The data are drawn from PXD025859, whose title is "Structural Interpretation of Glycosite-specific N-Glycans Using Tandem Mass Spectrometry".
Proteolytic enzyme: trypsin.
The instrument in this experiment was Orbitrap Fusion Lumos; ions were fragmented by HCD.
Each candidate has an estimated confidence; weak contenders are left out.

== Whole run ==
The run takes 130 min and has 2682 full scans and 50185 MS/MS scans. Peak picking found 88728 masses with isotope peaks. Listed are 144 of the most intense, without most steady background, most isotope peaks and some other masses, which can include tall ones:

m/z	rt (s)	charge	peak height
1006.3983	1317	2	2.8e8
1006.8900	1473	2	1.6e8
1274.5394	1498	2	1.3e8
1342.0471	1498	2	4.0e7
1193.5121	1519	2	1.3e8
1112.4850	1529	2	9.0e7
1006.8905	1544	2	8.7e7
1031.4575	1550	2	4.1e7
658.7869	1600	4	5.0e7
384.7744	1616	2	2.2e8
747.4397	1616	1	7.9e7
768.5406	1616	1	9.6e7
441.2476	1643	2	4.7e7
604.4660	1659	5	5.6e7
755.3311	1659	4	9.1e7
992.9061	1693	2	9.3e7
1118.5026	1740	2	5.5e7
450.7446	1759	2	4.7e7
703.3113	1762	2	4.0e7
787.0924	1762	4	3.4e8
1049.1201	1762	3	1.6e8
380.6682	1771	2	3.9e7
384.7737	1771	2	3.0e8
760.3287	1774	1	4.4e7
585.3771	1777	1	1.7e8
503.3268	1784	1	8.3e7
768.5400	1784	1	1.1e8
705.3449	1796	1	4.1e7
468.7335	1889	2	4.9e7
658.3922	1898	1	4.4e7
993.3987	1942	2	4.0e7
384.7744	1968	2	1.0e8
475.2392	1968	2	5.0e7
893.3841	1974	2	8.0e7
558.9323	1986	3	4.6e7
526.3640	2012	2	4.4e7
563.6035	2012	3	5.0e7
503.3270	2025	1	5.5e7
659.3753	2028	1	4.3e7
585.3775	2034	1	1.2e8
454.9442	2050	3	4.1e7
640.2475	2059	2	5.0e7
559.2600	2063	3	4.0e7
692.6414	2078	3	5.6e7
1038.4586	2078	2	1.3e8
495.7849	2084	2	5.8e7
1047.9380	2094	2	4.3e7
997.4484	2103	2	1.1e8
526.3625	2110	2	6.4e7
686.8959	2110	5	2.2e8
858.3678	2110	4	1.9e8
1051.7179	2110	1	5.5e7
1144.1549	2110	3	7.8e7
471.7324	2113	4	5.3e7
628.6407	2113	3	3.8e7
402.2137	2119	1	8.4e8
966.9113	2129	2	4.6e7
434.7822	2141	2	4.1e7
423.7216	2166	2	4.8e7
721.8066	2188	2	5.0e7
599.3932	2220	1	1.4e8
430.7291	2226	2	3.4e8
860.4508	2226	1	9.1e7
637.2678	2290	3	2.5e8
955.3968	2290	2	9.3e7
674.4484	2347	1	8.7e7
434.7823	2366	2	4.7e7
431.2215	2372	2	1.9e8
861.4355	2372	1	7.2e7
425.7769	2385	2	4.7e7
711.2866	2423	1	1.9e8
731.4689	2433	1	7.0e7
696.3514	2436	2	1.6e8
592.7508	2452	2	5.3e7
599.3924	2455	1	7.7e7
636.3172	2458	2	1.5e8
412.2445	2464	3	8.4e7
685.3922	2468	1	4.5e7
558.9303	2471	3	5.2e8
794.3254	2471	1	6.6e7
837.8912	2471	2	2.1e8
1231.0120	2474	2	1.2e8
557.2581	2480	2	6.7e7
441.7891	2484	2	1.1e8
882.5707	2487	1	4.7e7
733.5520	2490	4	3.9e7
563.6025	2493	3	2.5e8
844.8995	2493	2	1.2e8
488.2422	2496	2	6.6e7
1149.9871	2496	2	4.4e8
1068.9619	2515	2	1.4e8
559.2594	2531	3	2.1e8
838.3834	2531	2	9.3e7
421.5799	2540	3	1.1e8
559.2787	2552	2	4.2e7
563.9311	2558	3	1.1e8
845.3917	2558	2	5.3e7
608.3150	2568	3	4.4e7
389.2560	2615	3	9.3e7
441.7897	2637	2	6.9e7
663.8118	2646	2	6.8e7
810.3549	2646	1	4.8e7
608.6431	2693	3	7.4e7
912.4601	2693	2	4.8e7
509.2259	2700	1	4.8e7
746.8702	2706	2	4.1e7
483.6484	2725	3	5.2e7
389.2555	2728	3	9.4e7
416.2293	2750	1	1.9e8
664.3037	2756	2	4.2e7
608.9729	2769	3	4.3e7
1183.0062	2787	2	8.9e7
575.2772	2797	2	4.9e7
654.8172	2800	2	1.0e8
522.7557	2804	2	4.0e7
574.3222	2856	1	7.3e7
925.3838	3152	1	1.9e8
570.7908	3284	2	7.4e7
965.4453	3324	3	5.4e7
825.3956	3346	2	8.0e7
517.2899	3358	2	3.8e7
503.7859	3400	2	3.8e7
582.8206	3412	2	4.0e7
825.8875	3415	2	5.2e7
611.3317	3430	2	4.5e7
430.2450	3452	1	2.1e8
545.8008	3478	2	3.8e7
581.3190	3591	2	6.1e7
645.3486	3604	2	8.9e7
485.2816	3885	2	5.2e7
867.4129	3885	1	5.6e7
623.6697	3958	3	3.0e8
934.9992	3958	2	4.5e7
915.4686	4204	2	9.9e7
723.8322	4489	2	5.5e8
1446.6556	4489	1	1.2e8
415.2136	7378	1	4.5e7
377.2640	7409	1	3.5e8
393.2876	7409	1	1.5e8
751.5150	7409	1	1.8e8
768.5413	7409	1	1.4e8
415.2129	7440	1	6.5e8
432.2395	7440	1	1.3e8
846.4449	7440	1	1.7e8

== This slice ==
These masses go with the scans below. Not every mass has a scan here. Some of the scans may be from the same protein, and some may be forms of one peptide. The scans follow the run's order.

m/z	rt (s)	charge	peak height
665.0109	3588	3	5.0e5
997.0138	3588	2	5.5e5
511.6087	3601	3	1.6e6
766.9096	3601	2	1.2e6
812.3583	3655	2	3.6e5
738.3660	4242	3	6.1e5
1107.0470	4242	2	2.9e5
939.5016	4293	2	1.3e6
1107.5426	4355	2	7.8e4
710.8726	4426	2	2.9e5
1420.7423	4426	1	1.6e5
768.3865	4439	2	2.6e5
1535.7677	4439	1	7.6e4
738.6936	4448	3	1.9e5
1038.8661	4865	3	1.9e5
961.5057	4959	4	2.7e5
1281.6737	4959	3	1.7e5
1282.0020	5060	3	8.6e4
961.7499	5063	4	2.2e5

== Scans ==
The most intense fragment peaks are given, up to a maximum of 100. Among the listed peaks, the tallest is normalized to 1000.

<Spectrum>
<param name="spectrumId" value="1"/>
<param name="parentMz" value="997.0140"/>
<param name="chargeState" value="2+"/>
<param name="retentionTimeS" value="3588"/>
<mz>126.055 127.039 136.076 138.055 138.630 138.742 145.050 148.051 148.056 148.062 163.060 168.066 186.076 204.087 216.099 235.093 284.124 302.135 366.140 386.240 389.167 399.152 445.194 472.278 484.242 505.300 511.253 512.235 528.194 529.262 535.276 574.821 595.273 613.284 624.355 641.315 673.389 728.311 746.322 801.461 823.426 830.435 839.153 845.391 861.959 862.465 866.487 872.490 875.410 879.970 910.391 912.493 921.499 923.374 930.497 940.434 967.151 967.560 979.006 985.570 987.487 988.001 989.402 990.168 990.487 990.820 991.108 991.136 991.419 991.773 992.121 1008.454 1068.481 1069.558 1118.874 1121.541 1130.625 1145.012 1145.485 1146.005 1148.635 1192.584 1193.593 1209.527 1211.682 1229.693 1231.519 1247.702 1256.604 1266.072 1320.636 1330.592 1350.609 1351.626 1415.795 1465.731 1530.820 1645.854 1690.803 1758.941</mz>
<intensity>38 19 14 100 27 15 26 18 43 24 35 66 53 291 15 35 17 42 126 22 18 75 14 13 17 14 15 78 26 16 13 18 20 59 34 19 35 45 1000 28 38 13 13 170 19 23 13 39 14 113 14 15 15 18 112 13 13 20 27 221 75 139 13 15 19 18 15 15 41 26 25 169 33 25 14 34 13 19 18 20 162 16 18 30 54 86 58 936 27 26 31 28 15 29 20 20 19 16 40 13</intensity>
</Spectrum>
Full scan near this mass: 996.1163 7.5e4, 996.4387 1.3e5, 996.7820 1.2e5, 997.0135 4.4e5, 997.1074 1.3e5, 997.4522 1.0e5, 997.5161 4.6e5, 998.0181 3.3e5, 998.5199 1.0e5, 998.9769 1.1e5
Best candidate: KGSITSVQAIYVPADDLTD (prob. 99%)
From: ATP synthase F(1) complex catalytic subunit beta, mitochondrial (Atp5f1b, P56480)
Fragment matches:
* 136.076 = Imm-Y
* 235.093 = y2+
* 284.124 = internal PAD
* 386.240 = b4+
* 399.152 = internal PADD
* 445.194 = y4-H2O+
* 512.235 = internal PADDL
* 574.821 = b11++
* 613.284 = internal PADDLT
* 624.355 = b12++
* 673.389 = b7+
* 728.311 = y7-H2O+
* 746.322 = y7+
* 823.426 = b16++
* 845.391 = y8+
* 872.490 = b9+
* 879.970 = b17++
* 930.497 = b18++
* 967.560 = b10-H2O+
* 985.570 = b10+
* 988.001 = parent-H2O++
* 1008.454 = y9+
* 1121.541 = y10+
* 1130.625 = b11-H2O+
* 1148.635 = b11+
* 1192.584 = y11+
* 1193.593 = y11+ 13C
* 1229.693 = b12-H2O+
* 1247.702 = b12+
* 1320.636 = y12+
* 1415.795 = b14+
* 1530.820 = b15+
* 1645.854 = b16+
* 1758.941 = b17+

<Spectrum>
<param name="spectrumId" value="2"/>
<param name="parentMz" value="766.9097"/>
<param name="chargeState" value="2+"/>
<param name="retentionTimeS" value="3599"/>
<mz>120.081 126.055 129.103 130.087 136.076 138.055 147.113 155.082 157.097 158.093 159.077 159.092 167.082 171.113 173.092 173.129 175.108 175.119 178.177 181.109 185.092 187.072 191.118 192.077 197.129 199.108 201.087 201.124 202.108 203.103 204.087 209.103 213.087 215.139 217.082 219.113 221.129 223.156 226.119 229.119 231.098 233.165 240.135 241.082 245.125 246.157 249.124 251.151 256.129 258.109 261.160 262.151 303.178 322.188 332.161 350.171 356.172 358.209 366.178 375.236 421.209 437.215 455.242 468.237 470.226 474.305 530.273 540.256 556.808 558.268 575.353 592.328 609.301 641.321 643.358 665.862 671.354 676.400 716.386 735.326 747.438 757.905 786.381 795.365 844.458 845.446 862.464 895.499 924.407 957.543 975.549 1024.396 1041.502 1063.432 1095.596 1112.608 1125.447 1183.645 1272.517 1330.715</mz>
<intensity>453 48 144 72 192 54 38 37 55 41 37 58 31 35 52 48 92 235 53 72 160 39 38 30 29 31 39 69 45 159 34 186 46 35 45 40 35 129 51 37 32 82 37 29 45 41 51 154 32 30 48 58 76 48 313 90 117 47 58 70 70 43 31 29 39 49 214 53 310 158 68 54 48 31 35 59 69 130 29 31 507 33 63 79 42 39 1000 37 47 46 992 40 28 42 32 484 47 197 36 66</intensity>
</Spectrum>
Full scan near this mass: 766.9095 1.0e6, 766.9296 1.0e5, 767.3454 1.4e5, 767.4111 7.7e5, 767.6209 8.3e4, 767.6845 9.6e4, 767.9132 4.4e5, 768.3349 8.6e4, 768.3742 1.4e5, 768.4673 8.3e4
Best candidate: TTFAHLDATTVLSR (prob. 99%)
From: ATP synthase F(1) complex catalytic subunit beta, mitochondrial (Atp5f1b, P56480)
Fragment matches:
* 120.081 = Imm-F
* 155.082 = internal AT-H2O
* 158.093 = y1-NH3+
* 159.077 = internal DA-CO
* 173.092 = internal AT
* 173.129 = internal TV-CO
* 175.108 = a2+
* 175.119 = y1+
* 181.109 = internal AH-CO
* 185.092 = b2-H2O+
* 187.072 = internal DA
* 191.118 = internal FA-CO
* 201.124 = internal TV
* 203.103 = b2+
* 209.103 = internal AH
* 219.113 = internal FA
* 221.129 = internal TF-CO
* 223.156 = internal HL-CO
* 229.119 = internal LD
* 245.125 = y2-NH3+
* 249.124 = internal TF
* 251.151 = internal HL
* 262.151 = y2+
* 322.188 = internal AHL
* 332.161 = b3-H2O+
* 350.171 = b3+
* 356.172 = internal FAH
* 358.209 = y3-NH3+
* 366.178 = internal HLD
* 375.236 = y3+
* 421.209 = b4+
* 437.215 = internal AHLD
* 474.305 = y4+
* 530.273 = a5+
* 540.256 = b5-H2O+
* 556.808 = y10++
* 558.268 = b5+
* 575.353 = y5+
* 592.328 = y11++
* 643.358 = a6+
* 665.862 = y12++
* 671.354 = b6+
* 676.400 = y6+
* 716.386 = y13++
* 747.438 = y7+
* 757.905 = parent-H2O++
* 786.381 = b7+
* 844.458 = y8-H2O+
* 845.446 = y8-NH3+
* 862.464 = y8+
* 957.543 = y9-H2O+
* 975.549 = y9+
* 1041.502 = b10-H2O+
* 1112.608 = y10+
* 1183.645 = y11+
* 1330.715 = y12+

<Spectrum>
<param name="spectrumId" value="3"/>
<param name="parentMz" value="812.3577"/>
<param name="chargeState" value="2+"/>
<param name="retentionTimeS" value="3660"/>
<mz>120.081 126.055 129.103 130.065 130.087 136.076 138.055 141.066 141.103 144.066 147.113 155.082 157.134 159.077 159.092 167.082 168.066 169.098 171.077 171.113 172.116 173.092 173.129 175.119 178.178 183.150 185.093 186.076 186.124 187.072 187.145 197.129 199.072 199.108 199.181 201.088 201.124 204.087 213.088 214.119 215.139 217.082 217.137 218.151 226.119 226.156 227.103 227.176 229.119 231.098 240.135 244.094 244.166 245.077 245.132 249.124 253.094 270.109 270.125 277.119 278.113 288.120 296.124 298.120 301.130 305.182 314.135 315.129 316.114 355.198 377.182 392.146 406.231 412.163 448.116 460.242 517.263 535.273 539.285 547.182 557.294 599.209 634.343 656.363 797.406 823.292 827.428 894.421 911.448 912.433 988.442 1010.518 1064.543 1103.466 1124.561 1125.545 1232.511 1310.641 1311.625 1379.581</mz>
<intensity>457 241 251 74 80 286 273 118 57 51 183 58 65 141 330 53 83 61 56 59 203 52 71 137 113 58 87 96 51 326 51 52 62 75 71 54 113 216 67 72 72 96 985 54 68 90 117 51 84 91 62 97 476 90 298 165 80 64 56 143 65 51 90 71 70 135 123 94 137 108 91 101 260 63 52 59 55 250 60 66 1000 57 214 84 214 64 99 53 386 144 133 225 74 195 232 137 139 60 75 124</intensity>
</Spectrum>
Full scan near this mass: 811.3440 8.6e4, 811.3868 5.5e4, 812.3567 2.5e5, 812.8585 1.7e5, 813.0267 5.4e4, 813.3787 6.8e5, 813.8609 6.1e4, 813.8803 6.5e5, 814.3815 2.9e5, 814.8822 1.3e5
Best candidate: MIFEDC[Carbamidomethyl]GDVPSEPK (prob. 99%)
From: Sodium/potassium-transporting ATPase subunit beta-1 (ATP1B1, P05026, Homo sapiens)
Fragment matches:
* 120.081 = Imm-F
* 129.103 = y1-H2O+
* 130.087 = y1-NH3+
* 147.113 = y1+
* 217.137 = a2+
* 226.156 = y2-H2O+
* 244.166 = y2+
* 245.132 = b2+
* 296.124 = internal PSE-H2O
* 314.135 = internal PSE
* 355.198 = y3-H2O+
* 392.146 = internal FED
* 448.116 = internal DC[Carbamidomethyl]GD
* 460.242 = y4+
* 539.285 = y5-H2O+
* 557.294 = y5+
* 656.363 = y6+
* 988.442 = y9+
* 1103.466 = y10+
* 1232.511 = y11+
* 1379.581 = y12+

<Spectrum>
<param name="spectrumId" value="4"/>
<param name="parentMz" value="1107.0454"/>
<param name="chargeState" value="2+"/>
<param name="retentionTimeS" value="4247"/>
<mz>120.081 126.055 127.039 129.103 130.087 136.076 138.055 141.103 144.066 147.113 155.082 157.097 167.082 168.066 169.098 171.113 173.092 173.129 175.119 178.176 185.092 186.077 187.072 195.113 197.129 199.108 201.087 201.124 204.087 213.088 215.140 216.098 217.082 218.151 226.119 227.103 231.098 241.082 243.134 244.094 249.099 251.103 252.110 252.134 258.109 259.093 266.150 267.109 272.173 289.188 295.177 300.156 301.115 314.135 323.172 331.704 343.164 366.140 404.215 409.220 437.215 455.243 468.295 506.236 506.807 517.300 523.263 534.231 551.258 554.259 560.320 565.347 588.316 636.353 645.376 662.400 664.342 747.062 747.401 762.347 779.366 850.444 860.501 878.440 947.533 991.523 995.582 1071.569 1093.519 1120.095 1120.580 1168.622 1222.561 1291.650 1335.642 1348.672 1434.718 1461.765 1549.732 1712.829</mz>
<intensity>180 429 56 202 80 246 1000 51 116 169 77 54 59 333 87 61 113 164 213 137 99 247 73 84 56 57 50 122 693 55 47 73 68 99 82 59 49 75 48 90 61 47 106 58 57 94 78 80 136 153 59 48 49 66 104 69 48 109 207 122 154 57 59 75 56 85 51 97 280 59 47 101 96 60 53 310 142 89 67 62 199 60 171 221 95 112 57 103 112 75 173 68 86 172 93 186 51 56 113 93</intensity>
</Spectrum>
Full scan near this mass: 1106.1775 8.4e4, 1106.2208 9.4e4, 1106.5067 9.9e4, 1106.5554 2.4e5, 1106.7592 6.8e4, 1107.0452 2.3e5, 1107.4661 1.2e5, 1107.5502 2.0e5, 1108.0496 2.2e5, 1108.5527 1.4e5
Best candidate: LGEHNIDVLEGGEQFIDAEK (prob. 98%)
From: RIKEN cDNA 1810009J06 gene (1810009J06Rik, Q9CPN7)
Fragment matches:
* 120.081 = Imm-F
* 129.103 = y1-H2O+
* 130.087 = y1-NH3+
* 147.113 = y1+
* 171.113 = b2+
* 244.094 = internal EGG
* 300.156 = b3+
* 343.164 = internal NID
* 409.220 = a4+
* 437.215 = b4+
* 523.263 = a5+
* 534.231 = b5-NH3+
* 551.258 = b5+
* 636.353 = a6+
* 664.342 = b6+
* 762.347 = b7-NH3+
* 779.366 = b7+
* 850.444 = a8+
* 878.440 = b8+
* 991.523 = b9+
* 1093.519 = y10+
* 1222.561 = y11+
* 1335.642 = y12+
* 1434.718 = y13+
* 1549.732 = y14+

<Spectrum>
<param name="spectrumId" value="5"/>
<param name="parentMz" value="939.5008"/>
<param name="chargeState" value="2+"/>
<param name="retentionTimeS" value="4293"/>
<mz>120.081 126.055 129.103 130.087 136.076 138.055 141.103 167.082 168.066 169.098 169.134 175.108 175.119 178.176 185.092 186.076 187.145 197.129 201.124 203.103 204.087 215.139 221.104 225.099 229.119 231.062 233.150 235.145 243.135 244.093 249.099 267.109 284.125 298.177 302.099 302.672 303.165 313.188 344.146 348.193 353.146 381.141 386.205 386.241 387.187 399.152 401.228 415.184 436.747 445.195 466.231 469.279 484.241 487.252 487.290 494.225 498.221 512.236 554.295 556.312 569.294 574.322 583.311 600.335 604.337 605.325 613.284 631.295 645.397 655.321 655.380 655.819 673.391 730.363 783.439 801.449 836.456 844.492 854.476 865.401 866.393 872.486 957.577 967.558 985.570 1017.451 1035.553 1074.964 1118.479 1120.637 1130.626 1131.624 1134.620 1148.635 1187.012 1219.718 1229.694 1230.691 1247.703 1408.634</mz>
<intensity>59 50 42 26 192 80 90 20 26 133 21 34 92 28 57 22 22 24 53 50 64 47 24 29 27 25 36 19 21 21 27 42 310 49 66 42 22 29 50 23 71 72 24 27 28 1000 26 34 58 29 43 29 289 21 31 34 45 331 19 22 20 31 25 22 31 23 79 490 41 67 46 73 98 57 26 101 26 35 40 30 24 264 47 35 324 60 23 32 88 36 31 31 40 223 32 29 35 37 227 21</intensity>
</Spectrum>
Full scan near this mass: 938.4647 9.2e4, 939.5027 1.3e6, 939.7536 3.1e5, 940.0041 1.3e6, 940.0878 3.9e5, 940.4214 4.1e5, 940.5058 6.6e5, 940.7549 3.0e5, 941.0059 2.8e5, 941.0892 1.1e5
Compared with scan 1, the neutral mass is about 115.03 Da lighter. Shared peaks include scan 1's b4+, b7+, b9+, b10+, b11+ and b12+. Shifted by that mass: scan 1's y7+ to 631.295 (y6+ here), y8+ to 730.363 (y7+ here).
Best candidate: KGSITSVQAIYVPADDLT (prob. 99%)
From: ATP synthase F(1) complex catalytic subunit beta, mitochondrial (Atp5f1b, P56480)
Fragment matches:
* 136.076 = Imm-Y
* 169.098 = b2-NH3+
* 215.139 = y2-H2O+
* 233.150 = y2+
* 284.125 = internal PAD
* 302.099 = internal ADD
* 313.188 = internal QAI
* 344.146 = internal DDL
* 348.193 = internal AIY
* 386.205 = internal SVQA
* 386.241 = b4+
* 399.152 = internal PADD
* 415.184 = internal ADDL
* 436.747 = b9++
* 445.195 = y4-H2O+
* 469.279 = b5-H2O+
* 487.290 = b5+
* 512.236 = internal PADDL
* 556.312 = b6-H2O+
* 574.322 = b6+
* 613.284 = y6-H2O+
* 631.295 = y6+
* 645.397 = a7+
* 655.380 = b7-H2O+
* 673.391 = b7+
* 730.363 = y7+
* 783.439 = b8-H2O+
* 801.449 = b8+
* 844.492 = a9+
* 854.476 = b9-H2O+
* 872.486 = b9+
* 957.577 = a10+
* 967.558 = b10-H2O+
* 985.570 = b10+
* 1120.637 = a11+
* 1130.626 = b11-H2O+
* 1131.624 = b11-H2O+ 13C
* 1148.635 = b11+
* 1229.694 = b12-H2O+
* 1230.691 = b12-H2O+ 13C
* 1247.703 = b12+

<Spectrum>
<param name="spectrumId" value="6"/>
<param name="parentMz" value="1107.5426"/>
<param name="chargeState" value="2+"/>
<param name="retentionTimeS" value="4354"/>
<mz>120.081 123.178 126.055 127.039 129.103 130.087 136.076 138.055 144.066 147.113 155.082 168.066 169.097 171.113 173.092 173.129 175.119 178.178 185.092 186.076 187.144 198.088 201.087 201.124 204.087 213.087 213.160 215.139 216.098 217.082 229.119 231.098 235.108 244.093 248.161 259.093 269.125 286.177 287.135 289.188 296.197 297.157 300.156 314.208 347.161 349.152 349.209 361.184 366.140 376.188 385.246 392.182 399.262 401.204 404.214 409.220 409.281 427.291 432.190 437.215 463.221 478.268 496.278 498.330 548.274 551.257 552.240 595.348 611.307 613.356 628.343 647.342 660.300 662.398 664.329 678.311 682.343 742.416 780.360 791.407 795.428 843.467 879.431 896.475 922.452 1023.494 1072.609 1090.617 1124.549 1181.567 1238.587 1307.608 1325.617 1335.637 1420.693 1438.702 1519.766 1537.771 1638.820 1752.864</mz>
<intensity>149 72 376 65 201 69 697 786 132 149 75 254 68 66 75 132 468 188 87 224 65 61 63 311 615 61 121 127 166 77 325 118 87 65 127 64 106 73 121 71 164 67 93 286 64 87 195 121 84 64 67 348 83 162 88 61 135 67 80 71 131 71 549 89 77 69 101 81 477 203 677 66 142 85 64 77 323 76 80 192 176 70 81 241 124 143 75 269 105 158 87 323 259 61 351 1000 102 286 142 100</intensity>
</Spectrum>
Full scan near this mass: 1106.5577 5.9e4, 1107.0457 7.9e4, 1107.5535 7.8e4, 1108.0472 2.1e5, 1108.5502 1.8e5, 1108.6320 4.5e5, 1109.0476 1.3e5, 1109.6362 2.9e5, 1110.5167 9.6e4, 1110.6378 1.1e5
Best candidate: LGEHN[Deamidated]IDVLEGGEQFIDAEK (prob. 25%); alternatively LTVIAENM[Oxidation]WDPFSTTQTSR as its M+1 isotope (prob. 10%)
The evidence is split between these peptides.
From: RIKEN cDNA 1810009J06 gene (1810009J06Rik, Q9CPN7), if the peptide is right
Fragment matches (top candidate):
* 120.081 = Imm-F
* 129.103 = y1-H2O+
* 130.087 = y1-NH3+
* 147.113 = y1+
* 171.113 = b2+
* 300.156 = b3+
* 409.220 = a4+
* 437.215 = b4+
* 552.240 = b5+
* 780.360 = b7+
* 879.431 = b8+
* 1335.637 = y12+
* 1752.864 = b16+

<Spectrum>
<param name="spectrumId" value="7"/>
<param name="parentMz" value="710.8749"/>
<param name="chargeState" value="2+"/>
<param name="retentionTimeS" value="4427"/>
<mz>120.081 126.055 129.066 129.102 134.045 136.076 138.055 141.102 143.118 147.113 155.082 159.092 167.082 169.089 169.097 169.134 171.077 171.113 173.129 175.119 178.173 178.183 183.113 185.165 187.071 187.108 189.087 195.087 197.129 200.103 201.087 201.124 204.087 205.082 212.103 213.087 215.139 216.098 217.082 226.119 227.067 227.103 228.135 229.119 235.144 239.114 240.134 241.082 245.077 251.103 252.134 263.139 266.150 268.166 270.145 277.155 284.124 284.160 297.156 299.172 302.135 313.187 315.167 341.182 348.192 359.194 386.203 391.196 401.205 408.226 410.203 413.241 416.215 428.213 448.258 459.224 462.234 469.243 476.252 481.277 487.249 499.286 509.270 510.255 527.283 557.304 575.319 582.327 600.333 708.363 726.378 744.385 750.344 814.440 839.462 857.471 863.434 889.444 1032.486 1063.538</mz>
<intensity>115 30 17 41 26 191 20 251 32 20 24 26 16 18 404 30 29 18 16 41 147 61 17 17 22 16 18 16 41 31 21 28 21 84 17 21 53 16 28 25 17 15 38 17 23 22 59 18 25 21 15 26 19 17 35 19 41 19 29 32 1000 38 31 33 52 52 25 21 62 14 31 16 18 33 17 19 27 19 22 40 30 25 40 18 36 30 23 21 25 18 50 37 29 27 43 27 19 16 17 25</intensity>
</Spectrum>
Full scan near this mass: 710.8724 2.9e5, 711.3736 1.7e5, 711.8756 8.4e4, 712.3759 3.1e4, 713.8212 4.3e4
Best candidate: GSITSVQAIYVPAD (prob. 99%)
From: ATP synthase F(1) complex catalytic subunit beta, mitochondrial (Atp5f1b, P56480)
Fragment matches:
* 134.045 = y1+
* 136.076 = Imm-Y
* 187.071 = y2-H2O+
* 205.082 = y2+
* 240.134 = b3-H2O+
* 268.166 = internal VPA
* 284.124 = y3-H2O+
* 297.156 = internal SVQ-H2O
* 299.172 = internal VQA
* 302.135 = y3+
* 313.187 = internal QAI
* 315.167 = internal SVQ
* 341.182 = b4-H2O+
* 348.192 = internal AIY
* 359.194 = b4+
* 386.203 = internal SVQA
* 401.205 = y4+
* 416.215 = internal TSVQ
* 428.213 = b5-H2O+
* 476.252 = internal QAIY
* 527.283 = b6-H2O+
* 726.378 = b8-H2O+
* 744.385 = b8+
* 839.462 = b9-H2O+
* 857.471 = b9+

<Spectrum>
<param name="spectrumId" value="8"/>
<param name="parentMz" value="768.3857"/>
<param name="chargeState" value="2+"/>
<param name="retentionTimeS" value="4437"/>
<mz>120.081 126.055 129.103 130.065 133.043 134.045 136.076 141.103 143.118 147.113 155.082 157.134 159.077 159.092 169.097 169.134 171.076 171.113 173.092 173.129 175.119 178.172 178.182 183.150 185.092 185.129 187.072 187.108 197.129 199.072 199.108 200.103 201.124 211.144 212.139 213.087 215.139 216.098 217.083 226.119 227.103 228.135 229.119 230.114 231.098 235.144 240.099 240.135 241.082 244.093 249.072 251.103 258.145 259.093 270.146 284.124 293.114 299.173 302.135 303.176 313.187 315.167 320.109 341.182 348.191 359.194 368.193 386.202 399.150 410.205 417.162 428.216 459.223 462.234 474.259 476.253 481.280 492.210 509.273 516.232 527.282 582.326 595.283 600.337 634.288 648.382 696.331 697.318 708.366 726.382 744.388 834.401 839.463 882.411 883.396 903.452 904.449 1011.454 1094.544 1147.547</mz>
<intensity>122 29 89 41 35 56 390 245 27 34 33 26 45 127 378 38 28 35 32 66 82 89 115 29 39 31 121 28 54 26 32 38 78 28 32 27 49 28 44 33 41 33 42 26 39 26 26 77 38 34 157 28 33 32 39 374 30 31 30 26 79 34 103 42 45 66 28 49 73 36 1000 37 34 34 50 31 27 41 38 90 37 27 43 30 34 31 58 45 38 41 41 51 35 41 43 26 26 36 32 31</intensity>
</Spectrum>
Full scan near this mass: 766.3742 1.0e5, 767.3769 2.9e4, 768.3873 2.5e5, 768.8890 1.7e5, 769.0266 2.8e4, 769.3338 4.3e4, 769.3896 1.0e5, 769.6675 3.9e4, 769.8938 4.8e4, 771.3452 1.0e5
Compared with scan 7, the neutral mass is about 115.02 Da heavier. Recurring here: that scan's b4+, b8+ and y1+. Shifted by that mass: that scan's y2+ to 320.109 (y3+ here), y3+ to 417.162 (y4+ here), y4+ to 516.232 (y5+ here).
Best candidate: GSITSVQAIYVPADD (prob. 99%)
From: ATP synthase F(1) complex catalytic subunit beta, mitochondrial (Atp5f1b, P56480)
Fragment matches:
* 134.045 = y1+
* 136.076 = Imm-Y
* 240.135 = b3-H2O+
* 249.072 = y2+
* 258.145 = b3+
* 284.124 = internal PAD
* 299.173 = internal VQA
* 313.187 = internal QAI
* 315.167 = internal SVQ
* 320.109 = y3+
* 341.182 = b4-H2O+
* 348.191 = internal AIY
* 359.194 = b4+
* 386.202 = internal SVQA
* 399.150 = y4-H2O+
* 417.162 = y4+
* 428.216 = b5-H2O+
* 476.253 = internal QAIY
* 516.232 = y5+
* 527.282 = b6-H2O+
* 726.382 = b8-H2O+
* 744.388 = b8+
* 839.463 = b9-H2O+

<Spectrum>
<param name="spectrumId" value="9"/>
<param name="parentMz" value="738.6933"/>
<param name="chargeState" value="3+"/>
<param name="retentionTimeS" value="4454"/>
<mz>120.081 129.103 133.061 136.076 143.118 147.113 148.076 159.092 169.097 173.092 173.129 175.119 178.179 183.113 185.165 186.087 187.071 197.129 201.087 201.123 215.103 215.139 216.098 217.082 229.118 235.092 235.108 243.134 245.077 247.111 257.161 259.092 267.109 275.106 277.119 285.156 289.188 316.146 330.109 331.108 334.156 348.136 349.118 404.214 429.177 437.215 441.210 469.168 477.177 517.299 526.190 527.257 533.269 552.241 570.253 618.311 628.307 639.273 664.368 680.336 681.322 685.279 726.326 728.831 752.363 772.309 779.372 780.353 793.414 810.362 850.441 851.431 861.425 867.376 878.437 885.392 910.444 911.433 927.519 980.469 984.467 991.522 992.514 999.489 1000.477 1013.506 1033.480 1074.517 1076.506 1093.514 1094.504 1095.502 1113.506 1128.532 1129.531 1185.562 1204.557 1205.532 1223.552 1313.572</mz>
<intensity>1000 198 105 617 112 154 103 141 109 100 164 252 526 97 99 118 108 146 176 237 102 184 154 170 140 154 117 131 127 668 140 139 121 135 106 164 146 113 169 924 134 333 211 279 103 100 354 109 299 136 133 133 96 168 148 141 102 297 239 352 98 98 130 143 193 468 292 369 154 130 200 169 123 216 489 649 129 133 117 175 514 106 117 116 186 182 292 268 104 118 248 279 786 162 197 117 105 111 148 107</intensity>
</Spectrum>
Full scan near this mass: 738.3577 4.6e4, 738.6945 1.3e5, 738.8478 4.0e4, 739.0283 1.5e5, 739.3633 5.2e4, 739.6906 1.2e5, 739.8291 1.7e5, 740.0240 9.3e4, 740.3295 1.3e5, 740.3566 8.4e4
Relative to scan 4, the neutral mass is about 0.98 Da heavier. Shared peaks include scan 4's b4+, b7+, b8+, b9+ and y1+. Moved by the same mass: scan 4's y10+ to 1094.504, y11+ to 1223.552.
Best candidate: LGEHNIDVLEGGEQ[Deamidated]FIDAEK (prob. 80%)
From: RIKEN cDNA 1810009J06 gene (1810009J06Rik, Q9CPN7), if the peptide is right
Fragment matches:
* 120.081 = Imm-F
* 129.103 = y1-H2O+
* 143.118 = a2+
* 147.113 = y1+
* 437.215 = b4+
* 779.372 = b7+
* 850.441 = a8+
* 851.431 = y7+
* 861.425 = b8-NH3+
* 878.437 = b8+
* 980.469 = y8+
* 991.522 = b9+
* 1076.506 = y10-H2O+
* 1094.504 = y10+
* 1095.502 = y10+ 13C
* 1205.532 = y11-H2O+
* 1223.552 = y11+

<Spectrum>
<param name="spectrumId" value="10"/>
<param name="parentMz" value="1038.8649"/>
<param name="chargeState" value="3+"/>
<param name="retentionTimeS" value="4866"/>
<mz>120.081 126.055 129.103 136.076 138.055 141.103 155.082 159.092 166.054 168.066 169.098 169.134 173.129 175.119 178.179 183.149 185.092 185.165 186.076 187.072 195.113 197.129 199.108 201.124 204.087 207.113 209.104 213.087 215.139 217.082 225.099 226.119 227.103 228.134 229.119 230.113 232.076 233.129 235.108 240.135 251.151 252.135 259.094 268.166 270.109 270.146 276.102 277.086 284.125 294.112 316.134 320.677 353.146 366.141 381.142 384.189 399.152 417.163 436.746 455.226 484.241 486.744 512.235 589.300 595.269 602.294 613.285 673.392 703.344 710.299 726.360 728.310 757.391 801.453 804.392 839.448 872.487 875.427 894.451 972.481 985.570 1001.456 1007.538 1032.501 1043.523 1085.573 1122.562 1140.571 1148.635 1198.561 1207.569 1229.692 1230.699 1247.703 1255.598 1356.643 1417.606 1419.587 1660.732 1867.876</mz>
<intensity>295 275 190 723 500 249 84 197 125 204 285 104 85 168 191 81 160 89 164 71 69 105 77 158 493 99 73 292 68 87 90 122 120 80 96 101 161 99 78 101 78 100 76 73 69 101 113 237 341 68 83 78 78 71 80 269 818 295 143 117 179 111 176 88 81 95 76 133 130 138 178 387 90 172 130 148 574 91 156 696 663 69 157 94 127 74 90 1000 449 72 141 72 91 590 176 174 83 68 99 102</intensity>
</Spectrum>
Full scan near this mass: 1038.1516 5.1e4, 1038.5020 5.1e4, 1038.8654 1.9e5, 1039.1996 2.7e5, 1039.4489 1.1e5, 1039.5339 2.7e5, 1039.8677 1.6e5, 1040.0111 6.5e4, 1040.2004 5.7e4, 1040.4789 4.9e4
Relative to scan 1, this peptide measures about 1121.56 Da heavier. Recurring here: that scan's b7+, b9+, b10+, b11+ and b12+. Shifted by that mass: scan 1's y2+ to 1356.643 (y13+ here), y7+ to 1867.876 (y18+ here).
Best candidate: KGSITSVQAIYVPADDLTDPAPATTFAHLD (prob. 99%)
From: ATP synthase F(1) complex catalytic subunit beta, mitochondrial (Atp5f1b, P56480)
Fragment matches:
* 120.081 = Imm-F
* 136.076 = Imm-Y
* 169.098 = b2-NH3+
* 169.134 = internal VP-CO
* 173.129 = internal SI-CO
* 185.092 = internal DP-CO
* 187.072 = internal AD
* 197.129 = internal VP
* 201.124 = internal SI
* 209.104 = internal AH
* 213.087 = internal DP
* 215.139 = internal IT
* 217.082 = internal TD
* 228.134 = internal VQ
* 229.119 = y2-H2O+
* 240.135 = internal APA
* 251.151 = internal HL
* 252.135 = internal PAT-H2O
* 268.166 = internal VPA
* 270.146 = internal PAT
* 284.125 = internal PAD
* 384.189 = y3+
* 399.152 = internal PADD
* 436.746 = b9++
* 455.226 = y4+
* 486.744 = y9++
* 512.235 = internal PADDL
* 589.300 = internal PATTFA
* 602.294 = y5+
* 613.285 = internal PADDLT
* 673.392 = b7+
* 703.344 = y6+
* 726.360 = y14-H2O++
* 801.453 = b8+
* 804.392 = y7+
* 872.487 = b9+
* 875.427 = y8+
* 972.481 = y9+
* 985.570 = b10+
* 1043.523 = y10+
* 1122.562 = y11-H2O+
* 1140.571 = y11+
* 1148.635 = b11+
* 1229.692 = b12-H2O+
* 1230.699 = b12-H2O+ 13C
* 1247.703 = b12+
* 1255.598 = y12+
* 1356.643 = y13+
* 1867.876 = y18+

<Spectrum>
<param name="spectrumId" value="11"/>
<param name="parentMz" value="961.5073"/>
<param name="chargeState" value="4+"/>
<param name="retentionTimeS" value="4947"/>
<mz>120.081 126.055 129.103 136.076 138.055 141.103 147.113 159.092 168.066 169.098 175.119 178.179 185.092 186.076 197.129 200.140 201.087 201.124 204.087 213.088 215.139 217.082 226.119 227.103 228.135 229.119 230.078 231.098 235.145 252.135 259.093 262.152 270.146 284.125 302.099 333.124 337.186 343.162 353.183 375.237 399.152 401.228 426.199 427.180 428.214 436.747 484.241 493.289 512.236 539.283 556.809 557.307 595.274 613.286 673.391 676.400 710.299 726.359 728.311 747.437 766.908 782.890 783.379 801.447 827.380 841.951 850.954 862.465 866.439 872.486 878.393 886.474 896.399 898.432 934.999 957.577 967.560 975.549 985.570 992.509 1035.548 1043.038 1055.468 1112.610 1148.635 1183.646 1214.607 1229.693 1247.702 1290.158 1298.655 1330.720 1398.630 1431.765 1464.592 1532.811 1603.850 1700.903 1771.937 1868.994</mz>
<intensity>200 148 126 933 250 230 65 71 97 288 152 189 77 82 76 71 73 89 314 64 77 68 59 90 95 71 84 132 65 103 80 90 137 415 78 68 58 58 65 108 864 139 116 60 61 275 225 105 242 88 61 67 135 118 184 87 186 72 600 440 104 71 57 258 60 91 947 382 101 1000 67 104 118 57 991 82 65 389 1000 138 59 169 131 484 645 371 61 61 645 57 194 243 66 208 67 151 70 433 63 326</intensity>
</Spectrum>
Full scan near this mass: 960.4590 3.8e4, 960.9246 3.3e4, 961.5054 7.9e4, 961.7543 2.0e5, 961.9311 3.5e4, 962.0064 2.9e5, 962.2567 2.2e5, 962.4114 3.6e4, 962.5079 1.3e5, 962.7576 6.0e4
Against scan 10, the neutral mass is about 728.43 Da heavier. Shared peaks include scan 10's b7+, b8+, b9+, b9++, b10+, b11+ and b12+. Shifted by that mass: scan 10's y3+ to 1112.610 (y10+ here), y4+ to 1183.646 (y11+ here), y5+ to 1330.720 (y12+ here), y6+ to 1431.765 (y13+ here), y7+ to 1532.811 (y14+ here).
Best candidate: KGSITSVQAIYVPADDLTDPAPATTFAHLDATTVLSR (prob. 99%)
From: ATP synthase F(1) complex catalytic subunit beta, mitochondrial (Atp5f1b, P56480)
Fragment matches:
* 120.081 = Imm-F
* 136.076 = Imm-Y
* 169.098 = b2-NH3+
* 175.119 = y1+
* 185.092 = internal DP-CO
* 197.129 = internal VP
* 200.140 = internal VQ-CO
* 201.124 = internal SI
* 213.088 = internal DP
* 215.139 = internal IT
* 217.082 = internal TD
* 228.135 = internal VQ
* 229.119 = internal DL
* 235.145 = b5-H2O++
* 252.135 = internal PAT-H2O
* 262.152 = y2+
* 270.146 = internal PAT
* 284.125 = internal PAD
* 302.099 = internal ADD
* 337.186 = internal PAPA
* 375.237 = y3+
* 399.152 = internal PADD
* 401.228 = b8++
* 436.747 = b9++
* 493.289 = b10++
* 512.236 = internal PADDL
* 539.283 = internal PAPATT
* 556.809 = y10++
* 557.307 = y10++ 13C
* 613.286 = internal PADDLT
* 673.391 = b7+
* 676.400 = y6+
* 747.437 = y7+
* 766.908 = y14++
* 801.447 = b8+
* 841.951 = y16-H2O++
* 850.954 = y16++
* 862.465 = y8+
* 872.486 = b9+
* 886.474 = y17++
* 934.999 = y18++
* 957.577 = a10+
* 967.560 = b10-H2O+
* 975.549 = y9+
* 985.570 = b10+
* 992.509 = y19++
* 1043.038 = y20++
* 1112.610 = y10+
* 1148.635 = b11+
* 1183.646 = y11+
* 1214.607 = y23++
* 1229.693 = b12-H2O+
* 1247.702 = b12+
* 1298.655 = y25++
* 1330.720 = y12+
* 1431.765 = y13+
* 1532.811 = y14+
* 1603.850 = y15+
* 1700.903 = y16+
* 1771.937 = y17+
* 1868.994 = y18+

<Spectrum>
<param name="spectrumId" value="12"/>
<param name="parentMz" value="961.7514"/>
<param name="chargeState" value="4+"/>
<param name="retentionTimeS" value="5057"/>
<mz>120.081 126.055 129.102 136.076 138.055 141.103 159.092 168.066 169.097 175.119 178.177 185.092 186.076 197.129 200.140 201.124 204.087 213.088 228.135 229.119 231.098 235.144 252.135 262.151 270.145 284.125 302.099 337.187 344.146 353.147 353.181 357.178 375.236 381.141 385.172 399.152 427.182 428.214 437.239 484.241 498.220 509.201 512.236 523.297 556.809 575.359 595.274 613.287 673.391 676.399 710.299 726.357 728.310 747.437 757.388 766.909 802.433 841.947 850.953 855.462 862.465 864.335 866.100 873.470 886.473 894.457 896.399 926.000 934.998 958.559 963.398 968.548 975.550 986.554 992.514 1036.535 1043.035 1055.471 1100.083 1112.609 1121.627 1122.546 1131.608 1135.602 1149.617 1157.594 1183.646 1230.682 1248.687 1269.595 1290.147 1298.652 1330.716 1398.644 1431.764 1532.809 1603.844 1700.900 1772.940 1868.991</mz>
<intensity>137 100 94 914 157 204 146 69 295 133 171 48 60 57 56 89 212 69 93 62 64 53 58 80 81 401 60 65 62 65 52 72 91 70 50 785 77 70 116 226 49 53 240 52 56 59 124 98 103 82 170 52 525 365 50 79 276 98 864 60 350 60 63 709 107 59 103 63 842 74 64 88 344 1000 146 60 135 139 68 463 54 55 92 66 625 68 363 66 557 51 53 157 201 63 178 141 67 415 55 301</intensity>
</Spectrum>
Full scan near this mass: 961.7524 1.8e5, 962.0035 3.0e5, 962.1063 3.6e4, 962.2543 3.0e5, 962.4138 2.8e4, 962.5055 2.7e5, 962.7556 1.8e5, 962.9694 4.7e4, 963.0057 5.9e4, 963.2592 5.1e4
Compared with scan 11, the neutral mass is about 0.98 Da heavier. Shared peaks include that scan's y16+, y16++, y17++, y18+, y18++, y19++, y20++ and y25++. Moved by the same mass, divided by the ion's charge: scan 11's b8+ to 802.433, b9+ to 873.470, b9++ to 437.239, b10+ to 986.554, b11+ to 1149.617.
Best candidate: KGSITSVQ[Deamidated]AIYVPADDLTDPAPATTFAHLDATTVLSR (prob. 98%)
From: ATP synthase F(1) complex catalytic subunit beta, mitochondrial (Atp5f1b, P56480)
Fragment matches:
* 120.081 = Imm-F
* 136.076 = Imm-Y
* 169.097 = b2-NH3+
* 175.119 = y1+
* 185.092 = internal DP-CO
* 197.129 = internal VP
* 201.124 = internal SI
* 213.088 = internal DP
* 229.119 = internal VQ[Deamidated]
* 235.144 = b5-H2O++
* 252.135 = internal PAT-H2O
* 262.151 = y2+
* 270.145 = internal PAT
* 284.125 = internal PAD
* 302.099 = internal ADD
* 337.187 = internal PAPA
* 344.146 = internal DDL
* 375.236 = y3+
* 385.172 = internal TDPA
* 399.152 = internal PADD
* 437.239 = b9++
* 512.236 = internal PADDL
* 556.809 = y10++
* 613.287 = internal PADDLT
* 673.391 = b7+
* 676.399 = y6+
* 747.437 = y7+
* 766.909 = y14++
* 802.433 = b8+
* 841.947 = y16-H2O++
* 850.953 = y16++
* 855.462 = b9-H2O+
* 862.465 = y8+
* 866.100 = y25+++
* 873.470 = b9+
* 886.473 = y17++
* 926.000 = y18-H2O++
* 934.998 = y18++
* 958.559 = a10+
* 968.548 = b10-H2O+
* 975.550 = y9+
* 986.554 = b10+
* 992.514 = y19++
* 1043.035 = y20++
* 1112.609 = y10+
* 1121.627 = a11+
* 1131.608 = b11-H2O+
* 1149.617 = b11+
* 1183.646 = y11+
* 1230.682 = b12-H2O+
* 1248.687 = b12+
* 1290.147 = y25-NH3++
* 1298.652 = y25++
* 1330.716 = y12+
* 1431.764 = y13+
* 1532.809 = y14+
* 1603.844 = y15+
* 1700.900 = y16+
* 1868.991 = y18+

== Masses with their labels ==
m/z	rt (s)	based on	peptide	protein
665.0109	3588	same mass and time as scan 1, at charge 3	KGSITSVQAIYVPADDLTD	Atp5f1b
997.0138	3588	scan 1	KGSITSVQAIYVPADDLTD	Atp5f1b
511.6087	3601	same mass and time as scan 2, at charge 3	TTFAHLDATTVLSR	Atp5f1b
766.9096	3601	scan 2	TTFAHLDATTVLSR	Atp5f1b
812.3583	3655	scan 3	MIFEDC[Carbamidomethyl]GDVPSEPK	ATP1B1
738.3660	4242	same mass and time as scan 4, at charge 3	LGEHNIDVLEGGEQFIDAEK	RIKEN cDNA 1810009J06 gene (Q9CPN7)
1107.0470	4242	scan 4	LGEHNIDVLEGGEQFIDAEK	RIKEN cDNA 1810009J06 gene (Q9CPN7)
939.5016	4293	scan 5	KGSITSVQAIYVPADDLT	Atp5f1b
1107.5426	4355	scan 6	LGEHN[Deamidated]IDVLEGGEQFIDAEK (only a guess)	RIKEN cDNA 1810009J06 gene (Q9CPN7), if the peptide is right
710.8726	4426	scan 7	GSITSVQAIYVPAD	Atp5f1b
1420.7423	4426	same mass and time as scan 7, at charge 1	GSITSVQAIYVPAD	Atp5f1b
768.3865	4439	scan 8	GSITSVQAIYVPADD	Atp5f1b
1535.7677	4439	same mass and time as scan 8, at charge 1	GSITSVQAIYVPADD	Atp5f1b
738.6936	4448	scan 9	LGEHNIDVLEGGEQ[Deamidated]FIDAEK (uncertain)	RIKEN cDNA 1810009J06 gene (Q9CPN7), if the peptide is right
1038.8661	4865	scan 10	KGSITSVQAIYVPADDLTDPAPATTFAHLD	Atp5f1b
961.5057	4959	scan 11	KGSITSVQAIYVPADDLTDPAPATTFAHLDATTVLSR	Atp5f1b
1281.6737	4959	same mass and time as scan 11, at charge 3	KGSITSVQAIYVPADDLTDPAPATTFAHLDATTVLSR	Atp5f1b
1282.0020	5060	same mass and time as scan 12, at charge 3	KGSITSVQ[Deamidated]AIYVPADDLTDPAPATTFAHLDATTVLSR	Atp5f1b
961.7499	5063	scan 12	KGSITSVQ[Deamidated]AIYVPADDLTDPAPATTFAHLDATTVLSR	Atp5f1b

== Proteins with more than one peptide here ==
- Scans 1, 2, 5, 7, 8, 10, 11 and 12: 7 peptides of ATP synthase F(1) complex catalytic subunit beta, mitochondrial (Atp5f1b, P56480). These scans cover residues 351-387 of its 529 residues.